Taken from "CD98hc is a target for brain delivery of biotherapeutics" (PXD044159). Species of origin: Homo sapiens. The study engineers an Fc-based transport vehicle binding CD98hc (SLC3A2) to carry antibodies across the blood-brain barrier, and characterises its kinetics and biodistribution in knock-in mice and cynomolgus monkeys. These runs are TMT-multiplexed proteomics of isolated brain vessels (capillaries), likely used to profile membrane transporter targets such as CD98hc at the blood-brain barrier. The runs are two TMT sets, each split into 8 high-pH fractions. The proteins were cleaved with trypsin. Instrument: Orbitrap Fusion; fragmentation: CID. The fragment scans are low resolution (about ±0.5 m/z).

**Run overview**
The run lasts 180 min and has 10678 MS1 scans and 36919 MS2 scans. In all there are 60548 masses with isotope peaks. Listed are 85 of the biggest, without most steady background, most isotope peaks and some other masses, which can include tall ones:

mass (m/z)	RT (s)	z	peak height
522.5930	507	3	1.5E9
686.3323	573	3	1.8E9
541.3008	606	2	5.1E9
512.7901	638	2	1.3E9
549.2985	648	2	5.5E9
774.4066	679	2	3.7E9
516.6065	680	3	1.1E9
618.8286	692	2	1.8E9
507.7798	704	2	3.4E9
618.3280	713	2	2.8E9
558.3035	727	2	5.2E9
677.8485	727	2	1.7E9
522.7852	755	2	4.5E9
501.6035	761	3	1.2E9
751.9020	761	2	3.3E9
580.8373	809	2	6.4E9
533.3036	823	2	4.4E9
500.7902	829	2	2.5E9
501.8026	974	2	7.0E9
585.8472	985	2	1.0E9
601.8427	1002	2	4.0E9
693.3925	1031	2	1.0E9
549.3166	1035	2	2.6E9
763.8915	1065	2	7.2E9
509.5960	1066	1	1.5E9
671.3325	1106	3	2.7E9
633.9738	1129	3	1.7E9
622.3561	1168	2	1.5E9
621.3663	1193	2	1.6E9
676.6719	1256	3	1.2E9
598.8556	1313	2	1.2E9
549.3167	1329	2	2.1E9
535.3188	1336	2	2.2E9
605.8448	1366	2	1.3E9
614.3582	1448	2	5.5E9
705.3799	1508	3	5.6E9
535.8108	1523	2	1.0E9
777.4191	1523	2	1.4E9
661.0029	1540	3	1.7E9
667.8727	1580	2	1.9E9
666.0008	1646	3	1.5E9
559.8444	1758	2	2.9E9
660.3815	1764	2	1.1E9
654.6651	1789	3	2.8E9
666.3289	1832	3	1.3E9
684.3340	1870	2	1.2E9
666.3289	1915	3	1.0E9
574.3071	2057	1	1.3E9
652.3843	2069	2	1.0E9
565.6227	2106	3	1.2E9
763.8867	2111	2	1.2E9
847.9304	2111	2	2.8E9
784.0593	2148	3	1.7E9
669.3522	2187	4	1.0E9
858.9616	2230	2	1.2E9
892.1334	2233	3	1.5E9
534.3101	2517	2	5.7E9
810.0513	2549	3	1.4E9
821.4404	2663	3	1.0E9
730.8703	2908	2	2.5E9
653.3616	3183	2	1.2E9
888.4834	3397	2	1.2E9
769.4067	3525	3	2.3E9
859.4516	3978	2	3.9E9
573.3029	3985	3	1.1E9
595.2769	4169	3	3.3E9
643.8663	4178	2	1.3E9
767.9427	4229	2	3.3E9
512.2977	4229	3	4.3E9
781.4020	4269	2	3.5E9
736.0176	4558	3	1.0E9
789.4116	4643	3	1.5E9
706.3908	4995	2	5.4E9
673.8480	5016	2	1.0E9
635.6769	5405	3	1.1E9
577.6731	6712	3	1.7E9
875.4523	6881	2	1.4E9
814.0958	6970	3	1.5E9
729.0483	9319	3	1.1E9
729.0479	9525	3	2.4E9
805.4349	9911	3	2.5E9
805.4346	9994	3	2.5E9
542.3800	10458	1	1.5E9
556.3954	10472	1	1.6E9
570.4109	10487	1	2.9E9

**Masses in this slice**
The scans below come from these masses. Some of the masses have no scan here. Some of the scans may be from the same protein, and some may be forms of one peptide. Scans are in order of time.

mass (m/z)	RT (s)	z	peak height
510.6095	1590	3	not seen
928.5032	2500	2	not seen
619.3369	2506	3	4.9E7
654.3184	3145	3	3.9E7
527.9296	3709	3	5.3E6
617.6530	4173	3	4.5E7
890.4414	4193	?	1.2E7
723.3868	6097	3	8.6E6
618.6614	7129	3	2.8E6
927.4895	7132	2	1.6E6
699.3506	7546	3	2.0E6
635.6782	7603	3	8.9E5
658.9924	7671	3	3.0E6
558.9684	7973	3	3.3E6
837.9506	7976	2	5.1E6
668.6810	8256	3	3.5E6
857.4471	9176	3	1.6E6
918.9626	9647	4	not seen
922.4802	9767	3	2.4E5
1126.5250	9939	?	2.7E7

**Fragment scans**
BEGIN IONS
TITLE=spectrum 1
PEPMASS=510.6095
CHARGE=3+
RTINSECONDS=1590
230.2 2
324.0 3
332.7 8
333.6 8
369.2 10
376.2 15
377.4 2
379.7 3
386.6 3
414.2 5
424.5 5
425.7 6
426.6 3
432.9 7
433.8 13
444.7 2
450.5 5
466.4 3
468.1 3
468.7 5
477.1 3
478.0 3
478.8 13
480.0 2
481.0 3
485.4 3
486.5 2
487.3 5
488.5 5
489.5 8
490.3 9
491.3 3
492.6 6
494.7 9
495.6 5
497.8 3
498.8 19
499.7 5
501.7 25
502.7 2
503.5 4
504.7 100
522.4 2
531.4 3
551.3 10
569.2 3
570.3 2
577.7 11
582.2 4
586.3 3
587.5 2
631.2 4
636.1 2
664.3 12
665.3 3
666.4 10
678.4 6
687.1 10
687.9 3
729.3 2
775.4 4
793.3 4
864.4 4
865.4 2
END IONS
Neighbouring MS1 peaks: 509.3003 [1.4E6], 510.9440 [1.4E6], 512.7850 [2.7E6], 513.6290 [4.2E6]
Candidates:
* (tmt)-ALHN(deam)AEC(cam)QK(tmt) (0.98)
From: Pleiotrophin (PTN, P21246)
Identified fragments: [(332.7, "y3(2+)"), (369.2, "b5(2+)"), (376.2, "y1"), (377.4, "y1 iso1"), (414.2, "b2"), (433.8, "b6(2+)"), (490.3, "y6(2+)"), (551.3, "b3"), (577.7, "b8(2+)"), (664.3, "y3"), (665.3, "y3 iso1"), (666.4, "b4"), (793.3, "y4"), (864.4, "y5"), (865.4, "y5 iso1")]

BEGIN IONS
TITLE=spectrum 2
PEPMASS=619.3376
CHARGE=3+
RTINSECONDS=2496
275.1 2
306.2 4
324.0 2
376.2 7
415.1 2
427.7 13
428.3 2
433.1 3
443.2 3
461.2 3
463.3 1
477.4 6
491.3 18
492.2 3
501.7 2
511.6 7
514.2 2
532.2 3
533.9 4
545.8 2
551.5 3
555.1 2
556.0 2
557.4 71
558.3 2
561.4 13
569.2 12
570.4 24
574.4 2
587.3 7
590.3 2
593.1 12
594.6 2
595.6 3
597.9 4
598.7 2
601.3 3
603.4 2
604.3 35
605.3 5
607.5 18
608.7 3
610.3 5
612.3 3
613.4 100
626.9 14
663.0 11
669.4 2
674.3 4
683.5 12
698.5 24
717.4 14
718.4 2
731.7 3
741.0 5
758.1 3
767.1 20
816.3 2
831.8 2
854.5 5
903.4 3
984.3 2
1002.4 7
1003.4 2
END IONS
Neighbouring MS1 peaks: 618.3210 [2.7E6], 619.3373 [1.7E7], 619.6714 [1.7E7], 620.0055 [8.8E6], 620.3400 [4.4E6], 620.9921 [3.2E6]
Candidates:
* ADHHATNGVVHLIDK(tmt) (0.99)
From: Transforming growth factor-beta-induced protein ig-h3 (TGFBI, Q15582)
Identified fragments: [(306.2, "b3-H2O"), (376.2, "y1"), (427.7, "y5(2+)"), (461.2, "b4"), (491.3, "y2"), (492.2, "y2 iso1"), (501.7, "b10(2+)"), (532.2, "b5"), (557.4, "y13(3+)"), (561.4, "b11-H2O(2+)"), (570.4, "b11(2+)"), (604.3, "y3"), (605.3, "y3 iso1"), (612.3, "y9(2+)"), (613.4, "precursor-H2O(3+)"), (626.9, "b12(2+)"), (663.0, "y10(2+)"), (683.5, "b13(2+)"), (698.5, "y11(2+)"), (717.4, "y4"), (718.4, "y4 iso1"), (741.0, "b14(2+)"), (767.1, "y12(2+)"), (854.5, "y5"), (903.4, "b9"), (1002.4, "b10"), (1003.4, "b10 iso1")]

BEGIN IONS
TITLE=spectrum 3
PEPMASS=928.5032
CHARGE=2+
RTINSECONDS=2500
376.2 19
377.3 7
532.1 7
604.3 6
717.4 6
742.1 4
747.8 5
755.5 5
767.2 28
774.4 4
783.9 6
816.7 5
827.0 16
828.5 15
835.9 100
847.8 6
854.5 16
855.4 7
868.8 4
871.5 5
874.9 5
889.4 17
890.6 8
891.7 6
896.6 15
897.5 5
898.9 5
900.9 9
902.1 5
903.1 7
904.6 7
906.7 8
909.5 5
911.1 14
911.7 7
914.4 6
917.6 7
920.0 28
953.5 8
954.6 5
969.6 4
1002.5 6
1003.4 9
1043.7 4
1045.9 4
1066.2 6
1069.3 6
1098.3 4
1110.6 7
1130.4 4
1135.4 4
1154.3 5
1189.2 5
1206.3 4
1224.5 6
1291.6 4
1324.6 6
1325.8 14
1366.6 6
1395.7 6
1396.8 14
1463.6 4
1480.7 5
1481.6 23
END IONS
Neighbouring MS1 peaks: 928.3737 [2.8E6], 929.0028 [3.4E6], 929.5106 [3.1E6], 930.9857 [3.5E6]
Same neutral mass as scan 2, at another charge and at about the same time. Recurring here: scan 2's b5, b9, b10, y1, y3, y4, y5 and y12(2+).
Candidates:
* ADHHATNGVVHLIDK(tmt) (0.99)
From: Transforming growth factor-beta-induced protein ig-h3 (TGFBI, Q15582)
Identified fragments: [(376.2, "y1"), (377.3, "y1 iso1"), (532.1, "b5"), (604.3, "y3"), (717.4, "y4"), (767.2, "y12(2+)"), (835.9, "y13(2+)"), (854.5, "y5"), (855.4, "y5 iso1"), (903.1, "b9"), (953.5, "y6"), (954.6, "y6 iso1"), (1002.5, "b10"), (1324.6, "y10"), (1395.7, "y11"), (1463.6, "b14-NH3"), (1480.7, "b14")]

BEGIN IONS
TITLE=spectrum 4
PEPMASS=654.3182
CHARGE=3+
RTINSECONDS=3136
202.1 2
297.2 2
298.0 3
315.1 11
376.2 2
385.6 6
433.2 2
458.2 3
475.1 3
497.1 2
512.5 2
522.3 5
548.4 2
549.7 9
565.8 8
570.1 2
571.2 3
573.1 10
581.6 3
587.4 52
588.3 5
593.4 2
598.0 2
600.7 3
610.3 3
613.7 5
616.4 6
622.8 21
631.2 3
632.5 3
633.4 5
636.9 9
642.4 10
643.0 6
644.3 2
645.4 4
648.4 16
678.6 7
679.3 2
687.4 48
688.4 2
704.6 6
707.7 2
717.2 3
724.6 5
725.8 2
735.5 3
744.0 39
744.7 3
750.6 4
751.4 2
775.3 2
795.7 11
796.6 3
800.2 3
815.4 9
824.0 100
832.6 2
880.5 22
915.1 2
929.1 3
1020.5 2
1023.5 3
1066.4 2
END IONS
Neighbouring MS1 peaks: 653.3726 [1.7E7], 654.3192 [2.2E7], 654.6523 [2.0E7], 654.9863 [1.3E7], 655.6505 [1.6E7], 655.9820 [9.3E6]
Candidates:
* NSLC(cam)IENSC(cam)IAAHDK(tmt) (0.99)
From: Transforming growth factor-beta-induced protein ig-h3 (TGFBI, Q15582)
Identified fragments: [(202.1, "b2"), (297.2, "b3-H2O"), (315.1, "b3"), (376.2, "y1"), (458.2, "b4-NH3"), (475.1, "b4"), (522.3, "y7(2+)"), (549.7, "y12(3+)"), (565.8, "y8(2+)"), (571.2, "b5-NH3"), (587.4, "b10-H2O(2+) or y13(3+)"), (622.8, "y9(2+) or b11-H2O(2+)"), (648.4, "precursor-H2O(3+)"), (687.4, "y10(2+)"), (717.2, "b6"), (744.0, "y11(2+)"), (815.4, "y12-NH3(2+) or y12-H2O(2+)"), (824.0, "y12(2+)"), (880.5, "y13(2+)")]

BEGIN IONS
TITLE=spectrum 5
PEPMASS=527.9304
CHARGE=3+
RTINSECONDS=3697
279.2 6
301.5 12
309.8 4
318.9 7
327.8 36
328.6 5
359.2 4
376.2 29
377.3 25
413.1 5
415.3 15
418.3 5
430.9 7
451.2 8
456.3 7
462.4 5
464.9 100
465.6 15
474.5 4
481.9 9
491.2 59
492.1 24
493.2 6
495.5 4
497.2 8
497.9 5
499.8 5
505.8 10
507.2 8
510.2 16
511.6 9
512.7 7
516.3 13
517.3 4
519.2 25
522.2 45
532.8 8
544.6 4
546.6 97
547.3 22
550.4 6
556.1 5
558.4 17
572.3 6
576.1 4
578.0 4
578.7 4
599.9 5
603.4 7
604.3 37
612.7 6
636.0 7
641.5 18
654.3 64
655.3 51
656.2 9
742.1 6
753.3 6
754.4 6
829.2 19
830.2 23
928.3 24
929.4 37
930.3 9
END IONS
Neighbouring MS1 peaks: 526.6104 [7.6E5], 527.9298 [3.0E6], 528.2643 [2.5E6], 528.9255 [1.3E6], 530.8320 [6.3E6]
Candidates:
* DHGETAFAVYDK(tmt) (0.99)
From: Tenascin (TNC, P24821)
Identified fragments: [(327.8, "y3(2+)"), (376.2, "y1"), (415.3, "b8(2+)"), (464.9, "b9(2+)"), (491.2, "y2"), (492.1, "y2 iso1"), (546.6, "b10(2+)"), (572.3, "y8(2+)"), (654.3, "y3"), (753.3, "y4"), (829.2, "b8"), (928.3, "b9")]

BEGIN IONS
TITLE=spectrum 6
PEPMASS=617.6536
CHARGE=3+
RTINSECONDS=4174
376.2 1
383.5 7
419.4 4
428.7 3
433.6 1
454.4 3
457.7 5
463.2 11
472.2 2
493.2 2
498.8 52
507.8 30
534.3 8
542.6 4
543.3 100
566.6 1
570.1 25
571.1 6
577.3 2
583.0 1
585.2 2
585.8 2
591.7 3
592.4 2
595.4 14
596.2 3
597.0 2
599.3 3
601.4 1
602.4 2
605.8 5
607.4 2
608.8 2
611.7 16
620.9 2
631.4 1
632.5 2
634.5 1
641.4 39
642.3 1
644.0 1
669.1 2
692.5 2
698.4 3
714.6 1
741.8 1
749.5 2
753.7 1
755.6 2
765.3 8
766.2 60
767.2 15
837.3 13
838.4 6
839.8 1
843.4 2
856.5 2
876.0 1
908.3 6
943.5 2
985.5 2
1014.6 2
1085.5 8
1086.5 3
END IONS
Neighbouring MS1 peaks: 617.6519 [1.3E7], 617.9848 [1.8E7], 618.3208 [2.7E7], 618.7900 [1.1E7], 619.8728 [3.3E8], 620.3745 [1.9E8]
Candidates:
* (tmt)-VQAAVGTSAAPVPSDN(deam)H (0.90)
From: Apolipoprotein E (APOE, P02649)
Identified fragments: [(419.4, "y8(2+)"), (463.2, "b8-H2O(2+)"), (507.8, "b9(2+)"), (534.3, "b10-H2O(2+)"), (543.3, "b10(2+)"), (570.1, "y5"), (571.1, "y5 iso1"), (591.7, "b11(2+)"), (599.3, "b4"), (611.7, "precursor-H2O(3+)"), (641.4, "b12(2+)"), (698.4, "b5"), (766.2, "y7"), (767.2, "y7 iso1"), (837.3, "y8"), (908.3, "y9"), (1085.5, "b10"), (1086.5, "b10 iso1")]

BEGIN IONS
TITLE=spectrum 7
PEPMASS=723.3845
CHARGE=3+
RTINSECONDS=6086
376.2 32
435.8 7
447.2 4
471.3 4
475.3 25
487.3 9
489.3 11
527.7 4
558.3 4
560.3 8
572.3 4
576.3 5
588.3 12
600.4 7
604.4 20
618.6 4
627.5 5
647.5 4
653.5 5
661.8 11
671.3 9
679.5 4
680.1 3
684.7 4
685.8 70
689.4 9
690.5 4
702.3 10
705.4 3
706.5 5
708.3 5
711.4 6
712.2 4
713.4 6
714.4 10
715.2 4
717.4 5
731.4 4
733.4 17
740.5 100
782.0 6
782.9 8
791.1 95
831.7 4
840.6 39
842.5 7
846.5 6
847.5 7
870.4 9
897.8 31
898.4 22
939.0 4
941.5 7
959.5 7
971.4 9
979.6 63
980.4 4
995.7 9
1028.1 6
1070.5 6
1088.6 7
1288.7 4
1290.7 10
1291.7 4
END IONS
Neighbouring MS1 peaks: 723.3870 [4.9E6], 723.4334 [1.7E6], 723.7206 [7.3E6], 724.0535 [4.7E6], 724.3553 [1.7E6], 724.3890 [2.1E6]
Candidates:
* LPYDVTPEQALAHEEVK(tmt) (0.99)
From: Ras GTPase-activating-like protein IQGAP1 (IQGAP1, P46940)
Identified fragments: [(376.2, "y1"), (435.8, "y5(2+)"), (475.3, "y2"), (489.3, "b4"), (588.3, "b5"), (604.4, "y3"), (627.5, "y9(2+)"), (671.3, "b6-H2O"), (685.8, "y16(3+)"), (689.4, "b6"), (690.5, "b6 iso1"), (733.4, "y4"), (740.5, "y11(2+)"), (791.1, "y12(2+)"), (840.6, "y13(2+)"), (847.5, "b15(2+)"), (870.4, "y5"), (897.8, "y14(2+)"), (941.5, "y6"), (979.6, "y15(2+)"), (1028.1, "y16(2+)")]

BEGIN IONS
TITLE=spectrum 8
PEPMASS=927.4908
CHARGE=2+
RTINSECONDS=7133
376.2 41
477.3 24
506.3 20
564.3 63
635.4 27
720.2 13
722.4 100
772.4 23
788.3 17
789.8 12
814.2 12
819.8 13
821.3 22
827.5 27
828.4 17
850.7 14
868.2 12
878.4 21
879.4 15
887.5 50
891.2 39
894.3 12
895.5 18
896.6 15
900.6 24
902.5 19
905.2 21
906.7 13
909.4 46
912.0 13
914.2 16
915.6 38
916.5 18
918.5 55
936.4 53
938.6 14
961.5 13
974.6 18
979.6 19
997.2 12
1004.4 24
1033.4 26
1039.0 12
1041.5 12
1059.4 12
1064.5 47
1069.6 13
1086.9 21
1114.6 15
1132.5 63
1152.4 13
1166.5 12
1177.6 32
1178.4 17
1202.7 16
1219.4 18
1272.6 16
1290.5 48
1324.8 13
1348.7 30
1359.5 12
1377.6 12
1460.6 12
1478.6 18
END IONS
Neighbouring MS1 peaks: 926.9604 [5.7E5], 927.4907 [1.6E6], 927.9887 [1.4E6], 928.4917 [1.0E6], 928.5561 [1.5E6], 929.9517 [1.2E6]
Candidates:
* VVSEDFLQDVSASTK(tmt) (0.99)
From: Poly [ADP-ribose] polymerase 1 (PARP1, P09874)
Identified fragments: [(376.2, "y1"), (477.3, "y2"), (564.3, "y3"), (635.4, "y4"), (722.4, "y5"), (772.4, "b7-H2O"), (821.3, "y6"), (918.5, "precursor-H2O(2+)"), (936.4, "y7"), (1033.4, "b9"), (1064.5, "y8"), (1132.5, "b10"), (1177.6, "y9"), (1219.4, "b11"), (1272.6, "b12-H2O"), (1290.5, "b12"), (1324.8, "y10"), (1377.6, "b13"), (1460.6, "b14-H2O"), (1478.6, "b14")]

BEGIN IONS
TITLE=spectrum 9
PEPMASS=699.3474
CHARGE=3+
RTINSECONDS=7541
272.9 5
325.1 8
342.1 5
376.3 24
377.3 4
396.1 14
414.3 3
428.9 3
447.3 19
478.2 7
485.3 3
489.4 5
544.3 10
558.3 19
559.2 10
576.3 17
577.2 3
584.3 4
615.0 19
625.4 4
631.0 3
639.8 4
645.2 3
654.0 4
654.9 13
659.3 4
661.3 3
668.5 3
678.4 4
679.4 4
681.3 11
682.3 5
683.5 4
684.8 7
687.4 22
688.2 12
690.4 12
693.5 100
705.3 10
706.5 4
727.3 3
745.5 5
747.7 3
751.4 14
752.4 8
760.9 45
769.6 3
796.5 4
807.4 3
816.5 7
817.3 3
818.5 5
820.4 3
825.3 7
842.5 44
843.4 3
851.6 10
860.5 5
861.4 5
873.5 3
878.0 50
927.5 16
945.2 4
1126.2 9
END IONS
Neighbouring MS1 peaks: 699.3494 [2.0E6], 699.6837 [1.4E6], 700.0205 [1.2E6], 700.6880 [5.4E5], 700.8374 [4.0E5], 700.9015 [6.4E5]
Candidates:
* QNVAYEYLC(cam)HLEEAK(tmt) (0.99)
From: Ras GTPase-activating-like protein IQGAP1 (IQGAP1, P46940)
Identified fragments: [(325.1, "b3-NH3"), (342.1, "b3"), (376.3, "y1"), (377.3, "y1 iso1"), (396.1, "b4-NH3"), (447.3, "y2"), (478.2, "y6(2+)"), (558.3, "y7(2+) or y3-H2O"), (576.3, "y3 or b5"), (615.0, "y8(2+)"), (639.8, "b10(2+)"), (693.5, "precursor-H2O(3+)"), (705.3, "b6 or y4"), (760.9, "b12(2+) or y10(2+)"), (818.5, "y5"), (825.3, "b13(2+)"), (842.5, "y11(2+)"), (878.0, "y12(2+)"), (927.5, "y13(2+)")]

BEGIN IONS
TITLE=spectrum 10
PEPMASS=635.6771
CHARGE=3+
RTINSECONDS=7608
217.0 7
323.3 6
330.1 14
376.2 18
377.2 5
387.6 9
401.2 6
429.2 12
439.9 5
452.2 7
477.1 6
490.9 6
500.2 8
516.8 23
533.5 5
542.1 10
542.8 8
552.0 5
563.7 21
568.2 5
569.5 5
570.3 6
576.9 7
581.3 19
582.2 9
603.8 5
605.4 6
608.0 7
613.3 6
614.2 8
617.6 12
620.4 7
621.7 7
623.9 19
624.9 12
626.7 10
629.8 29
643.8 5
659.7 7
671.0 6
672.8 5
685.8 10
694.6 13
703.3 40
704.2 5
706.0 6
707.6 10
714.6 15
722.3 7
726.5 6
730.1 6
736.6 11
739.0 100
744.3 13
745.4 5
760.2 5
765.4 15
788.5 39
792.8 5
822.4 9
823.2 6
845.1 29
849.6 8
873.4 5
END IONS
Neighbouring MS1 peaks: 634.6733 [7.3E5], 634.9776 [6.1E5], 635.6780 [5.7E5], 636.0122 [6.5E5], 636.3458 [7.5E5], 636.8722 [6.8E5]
Candidates:
* SELVAMLEEEELRK(tmt) (0.99)
From: ADP-ribosylation factor-like protein 1 (ARL1, P40616)
Identified fragments: [(217.0, "b2"), (330.1, "b3"), (376.2, "y1"), (377.2, "y1 iso1"), (429.2, "b4"), (500.2, "b5"), (516.8, "y6(2+)"), (563.7, "y12(3+)"), (581.3, "y7(2+)"), (613.3, "b6-H2O"), (629.8, "precursor-H2O(3+)"), (703.3, "y9(2+)"), (739.0, "y10(2+)"), (744.3, "b7"), (745.4, "b7 iso1"), (765.4, "b13(2+)"), (788.5, "y11(2+)"), (845.1, "y12(2+)"), (873.4, "b8")]

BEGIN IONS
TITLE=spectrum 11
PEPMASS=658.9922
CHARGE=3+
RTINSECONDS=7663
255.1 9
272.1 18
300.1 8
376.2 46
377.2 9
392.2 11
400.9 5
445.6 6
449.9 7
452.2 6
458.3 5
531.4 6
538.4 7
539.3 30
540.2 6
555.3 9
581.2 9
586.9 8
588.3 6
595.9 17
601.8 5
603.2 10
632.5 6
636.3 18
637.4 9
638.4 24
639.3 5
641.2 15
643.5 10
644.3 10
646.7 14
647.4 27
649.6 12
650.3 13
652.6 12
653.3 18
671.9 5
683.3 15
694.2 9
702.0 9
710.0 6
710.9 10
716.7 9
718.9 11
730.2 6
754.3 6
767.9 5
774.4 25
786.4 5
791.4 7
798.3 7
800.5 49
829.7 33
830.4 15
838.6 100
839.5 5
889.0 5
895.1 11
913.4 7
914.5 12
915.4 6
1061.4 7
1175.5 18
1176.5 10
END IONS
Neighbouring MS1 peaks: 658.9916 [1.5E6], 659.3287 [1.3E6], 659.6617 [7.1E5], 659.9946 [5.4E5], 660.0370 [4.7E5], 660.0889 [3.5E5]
Candidates:
* VVENLQDDFDFNYK(tmt) (0.99)
From: Signal transducer and activator of transcription 3 (STAT3, P40763)
Identified fragments: [(300.1, "a3"), (376.2, "y1"), (377.2, "y1 iso1"), (400.9, "y4(2+)"), (458.3, "y5(2+)"), (539.3, "y2"), (540.2, "y2 iso1"), (555.3, "b5"), (588.3, "b10(2+)"), (636.3, "y3-NH3"), (637.4, "y3-NH3 iso1"), (646.7, "y8(2+)"), (653.3, "y3"), (683.3, "b6"), (702.0, "y9-H2O(2+)"), (710.9, "y9(2+)"), (718.9, "b12(2+)"), (791.4, "b13-H2O(2+)"), (798.3, "b7"), (800.5, "y4 or b13(2+)"), (889.0, "y12(2+)"), (913.4, "b8"), (1175.5, "b10"), (1176.5, "b10 iso1")]

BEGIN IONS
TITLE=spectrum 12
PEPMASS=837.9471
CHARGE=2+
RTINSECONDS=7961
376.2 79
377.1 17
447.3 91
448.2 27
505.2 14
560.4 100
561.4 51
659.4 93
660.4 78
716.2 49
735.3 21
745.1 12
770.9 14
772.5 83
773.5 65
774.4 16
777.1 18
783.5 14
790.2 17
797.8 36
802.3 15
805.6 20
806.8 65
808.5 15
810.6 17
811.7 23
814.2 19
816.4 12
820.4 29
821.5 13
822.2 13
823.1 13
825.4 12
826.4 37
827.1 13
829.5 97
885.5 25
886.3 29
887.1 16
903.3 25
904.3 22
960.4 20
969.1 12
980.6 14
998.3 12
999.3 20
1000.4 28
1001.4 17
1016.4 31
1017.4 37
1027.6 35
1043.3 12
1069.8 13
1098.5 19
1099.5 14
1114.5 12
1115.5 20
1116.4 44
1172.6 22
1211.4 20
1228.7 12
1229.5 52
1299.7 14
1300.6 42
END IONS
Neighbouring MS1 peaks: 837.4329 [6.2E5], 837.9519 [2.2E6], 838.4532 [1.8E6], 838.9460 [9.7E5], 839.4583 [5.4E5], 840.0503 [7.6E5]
Candidates:
* WDDSGNDIIVLAK(tmt) (0.99)
From: Catenin alpha-1 (CTNNA1, P35221) (or a close relative)
Identified fragments: [(376.2, "y1"), (377.1, "y1 iso1"), (447.3, "y2"), (448.2, "y2 iso1"), (560.4, "y3"), (659.4, "y4"), (745.1, "y12(2+)"), (772.5, "y5"), (790.2, "b7"), (885.5, "y6"), (886.3, "b8-NH3"), (887.1, "b8-NH3 iso1"), (903.3, "b8"), (998.3, "b9-H2O"), (999.3, "b9-NH3"), (1016.4, "b9"), (1098.5, "b10-NH3"), (1099.5, "b10-NH3 iso1"), (1114.5, "y8"), (1115.5, "b10"), (1211.4, "b11-NH3"), (1228.7, "b11"), (1299.7, "b12")]

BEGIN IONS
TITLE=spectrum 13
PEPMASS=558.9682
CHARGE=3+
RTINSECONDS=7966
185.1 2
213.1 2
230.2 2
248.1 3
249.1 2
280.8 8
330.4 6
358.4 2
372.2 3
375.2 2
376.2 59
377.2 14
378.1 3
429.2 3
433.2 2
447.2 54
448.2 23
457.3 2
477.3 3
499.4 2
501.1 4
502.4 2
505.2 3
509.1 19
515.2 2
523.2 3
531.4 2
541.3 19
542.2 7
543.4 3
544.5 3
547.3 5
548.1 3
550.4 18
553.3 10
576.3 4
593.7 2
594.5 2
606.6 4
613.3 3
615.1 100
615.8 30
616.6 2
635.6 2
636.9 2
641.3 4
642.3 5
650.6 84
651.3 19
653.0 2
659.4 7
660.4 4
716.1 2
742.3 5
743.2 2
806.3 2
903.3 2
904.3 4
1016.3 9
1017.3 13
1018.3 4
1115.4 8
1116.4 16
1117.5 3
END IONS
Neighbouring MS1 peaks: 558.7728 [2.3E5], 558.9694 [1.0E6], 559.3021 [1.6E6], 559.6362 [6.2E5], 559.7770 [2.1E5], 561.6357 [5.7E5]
The same neutral mass as scan 12, in a different charge state and at about the same time. Recurring here: that scan's b8, b9, b10, y1, y2 and y4.
Candidates:
* WDDSGNDIIVLAK(tmt) (0.99)
From: Catenin alpha-1 (CTNNA1, P35221) (or a close relative)
Identified fragments: [(280.8, "y3(2+)"), (330.4, "y4(2+)"), (376.2, "y1"), (377.2, "y1 iso1"), (429.2, "y2-H2O"), (447.2, "y2"), (509.1, "b9(2+)"), (553.3, "precursor-H2O(3+)"), (615.1, "b11(2+)"), (650.6, "b12(2+)"), (659.4, "y4"), (660.4, "y4 iso1"), (903.3, "b8"), (1016.3, "b9"), (1115.4, "b10")]

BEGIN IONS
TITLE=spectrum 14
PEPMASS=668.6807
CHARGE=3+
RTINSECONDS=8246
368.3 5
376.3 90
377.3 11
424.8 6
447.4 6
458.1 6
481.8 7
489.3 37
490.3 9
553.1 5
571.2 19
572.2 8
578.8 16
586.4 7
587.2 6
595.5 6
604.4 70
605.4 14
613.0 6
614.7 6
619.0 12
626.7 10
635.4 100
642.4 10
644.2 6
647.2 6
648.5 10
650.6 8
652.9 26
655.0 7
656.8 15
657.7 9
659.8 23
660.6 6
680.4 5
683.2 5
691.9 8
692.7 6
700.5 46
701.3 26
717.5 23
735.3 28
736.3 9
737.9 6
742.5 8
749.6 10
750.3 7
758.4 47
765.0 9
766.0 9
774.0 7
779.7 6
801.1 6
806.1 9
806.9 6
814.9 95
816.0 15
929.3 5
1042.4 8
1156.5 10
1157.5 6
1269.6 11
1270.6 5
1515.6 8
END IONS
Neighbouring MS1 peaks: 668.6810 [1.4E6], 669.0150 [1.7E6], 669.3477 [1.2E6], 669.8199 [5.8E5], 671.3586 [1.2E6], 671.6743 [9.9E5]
Candidates:
* SNQQLENDLNLMDIK(tmt) (0.99)
From: Ras GTPase-activating-like protein IQGAP1 (IQGAP1, P46940)
Identified fragments: [(368.3, "y4(2+)"), (376.3, "y1"), (377.3, "y1 iso1"), (424.8, "y5(2+)"), (458.1, "b4"), (481.8, "y6(2+)"), (489.3, "y2"), (490.3, "y2 iso1"), (571.2, "b5"), (572.2, "b5 iso1"), (578.8, "b10(2+)"), (586.4, "y3-H2O"), (604.4, "y3"), (605.4, "y3 iso1"), (635.4, "b11(2+)"), (652.9, "y9(2+)"), (683.2, "b6-NH3"), (691.9, "b12-H2O(2+)"), (701.3, "b12(2+)"), (717.5, "y10(2+)"), (735.3, "y4"), (736.3, "y4 iso1"), (749.6, "b13-H2O(2+)"), (758.4, "b13(2+)"), (765.0, "y11-H2O(2+)"), (774.0, "y11(2+)"), (806.1, "b14-H2O(2+)"), (814.9, "b14(2+)"), (929.3, "b8"), (1042.4, "b9"), (1156.5, "b10"), (1157.5, "b10 iso1"), (1269.6, "b11"), (1270.6, "b11 iso1"), (1515.6, "b13")]

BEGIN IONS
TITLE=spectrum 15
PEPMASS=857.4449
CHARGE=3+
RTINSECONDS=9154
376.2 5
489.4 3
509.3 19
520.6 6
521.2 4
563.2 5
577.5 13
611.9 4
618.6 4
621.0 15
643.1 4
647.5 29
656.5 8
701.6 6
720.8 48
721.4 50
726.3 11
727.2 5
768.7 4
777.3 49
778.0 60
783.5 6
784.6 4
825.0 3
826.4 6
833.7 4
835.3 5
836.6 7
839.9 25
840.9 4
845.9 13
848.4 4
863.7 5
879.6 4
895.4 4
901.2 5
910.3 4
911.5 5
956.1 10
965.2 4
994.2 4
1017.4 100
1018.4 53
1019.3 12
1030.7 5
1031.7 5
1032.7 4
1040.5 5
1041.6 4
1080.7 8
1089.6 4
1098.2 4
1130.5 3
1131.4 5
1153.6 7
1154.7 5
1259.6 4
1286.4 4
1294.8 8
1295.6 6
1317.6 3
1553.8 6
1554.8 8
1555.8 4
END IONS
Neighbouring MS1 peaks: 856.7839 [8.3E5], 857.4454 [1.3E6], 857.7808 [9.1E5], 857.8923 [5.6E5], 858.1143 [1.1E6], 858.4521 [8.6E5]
Candidates:
* (tmt)-AIAQGIQELSAELPPEESESSR (0.90)
From: Rho GTPase-activating protein 27 (ARHGAP27, Q6ZUM4)
Identified fragments: [(509.3, "y9(2+)"), (577.5, "b9(2+)"), (647.5, "b11-H2O(2+)"), (656.5, "b11(2+)"), (721.4, "b12(2+)"), (777.3, "b13(2+)"), (783.5, "b6"), (911.5, "b7"), (1017.4, "y9"), (1018.4, "y9 iso1"), (1040.5, "b8"), (1041.6, "b8 iso1"), (1130.5, "y10"), (1153.6, "b9"), (1154.7, "b9 iso1"), (1259.6, "y11"), (1553.8, "b13")]

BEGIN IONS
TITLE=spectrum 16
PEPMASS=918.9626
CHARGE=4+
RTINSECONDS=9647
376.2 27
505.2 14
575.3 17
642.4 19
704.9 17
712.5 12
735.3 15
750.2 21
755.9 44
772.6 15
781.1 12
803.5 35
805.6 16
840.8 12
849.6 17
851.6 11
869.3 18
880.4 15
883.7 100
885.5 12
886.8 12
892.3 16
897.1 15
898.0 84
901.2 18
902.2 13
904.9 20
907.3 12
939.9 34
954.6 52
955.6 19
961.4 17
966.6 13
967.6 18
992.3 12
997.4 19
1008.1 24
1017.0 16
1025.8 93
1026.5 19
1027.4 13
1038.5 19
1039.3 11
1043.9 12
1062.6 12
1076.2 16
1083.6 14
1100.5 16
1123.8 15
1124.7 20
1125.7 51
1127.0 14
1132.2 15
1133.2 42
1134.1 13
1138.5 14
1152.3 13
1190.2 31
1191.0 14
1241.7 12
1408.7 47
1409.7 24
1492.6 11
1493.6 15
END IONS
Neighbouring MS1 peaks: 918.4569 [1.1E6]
Candidates:
* TTIDLTEDENQYSIGNLK(tmt)PDTEYEVSLISR (0.90)
From: Tenascin (TNC, P24821)
Identified fragments: [(575.3, "y5"), (704.9, "y12(2+)"), (803.5, "y7"), (840.8, "b15(2+)"), (883.7, "y13(2+)"), (898.0, "b16(2+)"), (939.9, "y14(2+)"), (954.6, "b17(2+)"), (966.6, "y8"), (997.4, "y15(2+)"), (1025.8, "y16(2+)"), (1125.7, "y18(2+)"), (1133.2, "b18(2+)"), (1408.7, "y12"), (1409.7, "y12 iso1"), (1492.6, "b13-H2O"), (1493.6, "b13-NH3")]

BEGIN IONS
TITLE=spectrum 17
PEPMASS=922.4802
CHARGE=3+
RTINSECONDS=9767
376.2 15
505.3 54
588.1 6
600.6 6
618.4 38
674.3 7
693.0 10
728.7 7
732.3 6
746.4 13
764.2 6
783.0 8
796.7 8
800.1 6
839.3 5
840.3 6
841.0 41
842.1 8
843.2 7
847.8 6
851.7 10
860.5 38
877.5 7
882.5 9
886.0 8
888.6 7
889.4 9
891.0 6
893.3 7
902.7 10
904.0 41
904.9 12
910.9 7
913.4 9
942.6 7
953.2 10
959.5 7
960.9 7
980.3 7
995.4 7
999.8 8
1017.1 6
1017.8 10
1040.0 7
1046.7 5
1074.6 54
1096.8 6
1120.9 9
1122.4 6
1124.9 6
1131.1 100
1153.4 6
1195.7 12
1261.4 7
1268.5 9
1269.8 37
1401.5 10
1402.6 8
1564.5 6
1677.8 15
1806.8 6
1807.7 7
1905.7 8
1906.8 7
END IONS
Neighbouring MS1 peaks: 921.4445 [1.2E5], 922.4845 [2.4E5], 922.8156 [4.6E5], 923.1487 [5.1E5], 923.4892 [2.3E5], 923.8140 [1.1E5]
Candidates:
* NIPTVNENLENYYLEVNQLEK(tmt) (0.99)
From: Lumican (LUM, P51884)
Identified fragments: [(376.2, "y1"), (505.3, "y2"), (618.4, "y3"), (746.4, "y4"), (783.0, "b13(2+)"), (839.3, "b14(2+)"), (860.5, "y5"), (882.5, "b8"), (886.0, "y12(2+)"), (904.0, "b15(2+)"), (953.2, "b16(2+)"), (959.5, "y6"), (995.4, "b9"), (999.8, "y14(2+)"), (1074.6, "b18(2+)"), (1120.9, "y16(2+)"), (1131.1, "b19(2+)"), (1195.7, "b20(2+)"), (1269.8, "y19(2+)"), (1401.5, "b12"), (1402.6, "b12 iso1"), (1677.8, "b14"), (1806.8, "b15"), (1807.7, "b15 iso1")]

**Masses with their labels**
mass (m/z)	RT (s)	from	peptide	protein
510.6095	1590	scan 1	(tmt)-ALHN(deam)AEC(cam)QK(tmt)	PTN
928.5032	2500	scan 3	ADHHATNGVVHLIDK(tmt)	TGFBI
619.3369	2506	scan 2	ADHHATNGVVHLIDK(tmt)	TGFBI
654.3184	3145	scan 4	NSLC(cam)IENSC(cam)IAAHDK(tmt)	TGFBI
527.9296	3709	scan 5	DHGETAFAVYDK(tmt)	TNC
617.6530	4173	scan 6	(tmt)-VQAAVGTSAAPVPSDN(deam)H	APOE
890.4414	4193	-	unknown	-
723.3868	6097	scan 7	LPYDVTPEQALAHEEVK(tmt)	IQGAP1
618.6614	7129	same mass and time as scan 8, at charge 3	VVSEDFLQDVSASTK(tmt)	PARP1
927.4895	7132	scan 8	VVSEDFLQDVSASTK(tmt)	PARP1
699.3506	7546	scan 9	QNVAYEYLC(cam)HLEEAK(tmt)	IQGAP1
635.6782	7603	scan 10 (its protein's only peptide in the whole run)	SELVAMLEEEELRK(tmt)	ARL1 (rests on one peptide)
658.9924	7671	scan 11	VVENLQDDFDFNYK(tmt)	STAT3
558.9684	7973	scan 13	WDDSGNDIIVLAK(tmt)	CTNNA1 (or a close relative)
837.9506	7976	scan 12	WDDSGNDIIVLAK(tmt)	CTNNA1 (or a close relative)
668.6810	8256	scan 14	SNQQLENDLNLMDIK(tmt)	IQGAP1
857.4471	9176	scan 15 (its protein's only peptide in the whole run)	(tmt)-AIAQGIQELSAELPPEESESSR	ARHGAP27 (rests on one peptide)
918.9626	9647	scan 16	TTIDLTEDENQYSIGNLK(tmt)PDTEYEVSLISR	TNC
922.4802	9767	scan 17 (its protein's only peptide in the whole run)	NIPTVNENLENYYLEVNQLEK(tmt)	LUM (rests on one peptide)
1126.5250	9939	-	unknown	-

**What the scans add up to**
- Scans 2, 3 and 4: 2 peptides of Transforming growth factor-beta-induced protein ig-h3 (TGFBI, Q15582). These scans cover residues 220-234 and 470-484 of its 683 residues.
- Scans 5 and 16: 2 peptides of Tenascin (TNC, P24821). These scans cover residues 847-876 and 2078-2089 of its 2201 residues.
- Scans 7, 9 and 14: 3 peptides of Ras GTPase-activating-like protein IQGAP1 (IQGAP1, P46940). These scans cover residues 37-51, 902-916 and 1112-1128 of its 1657 residues.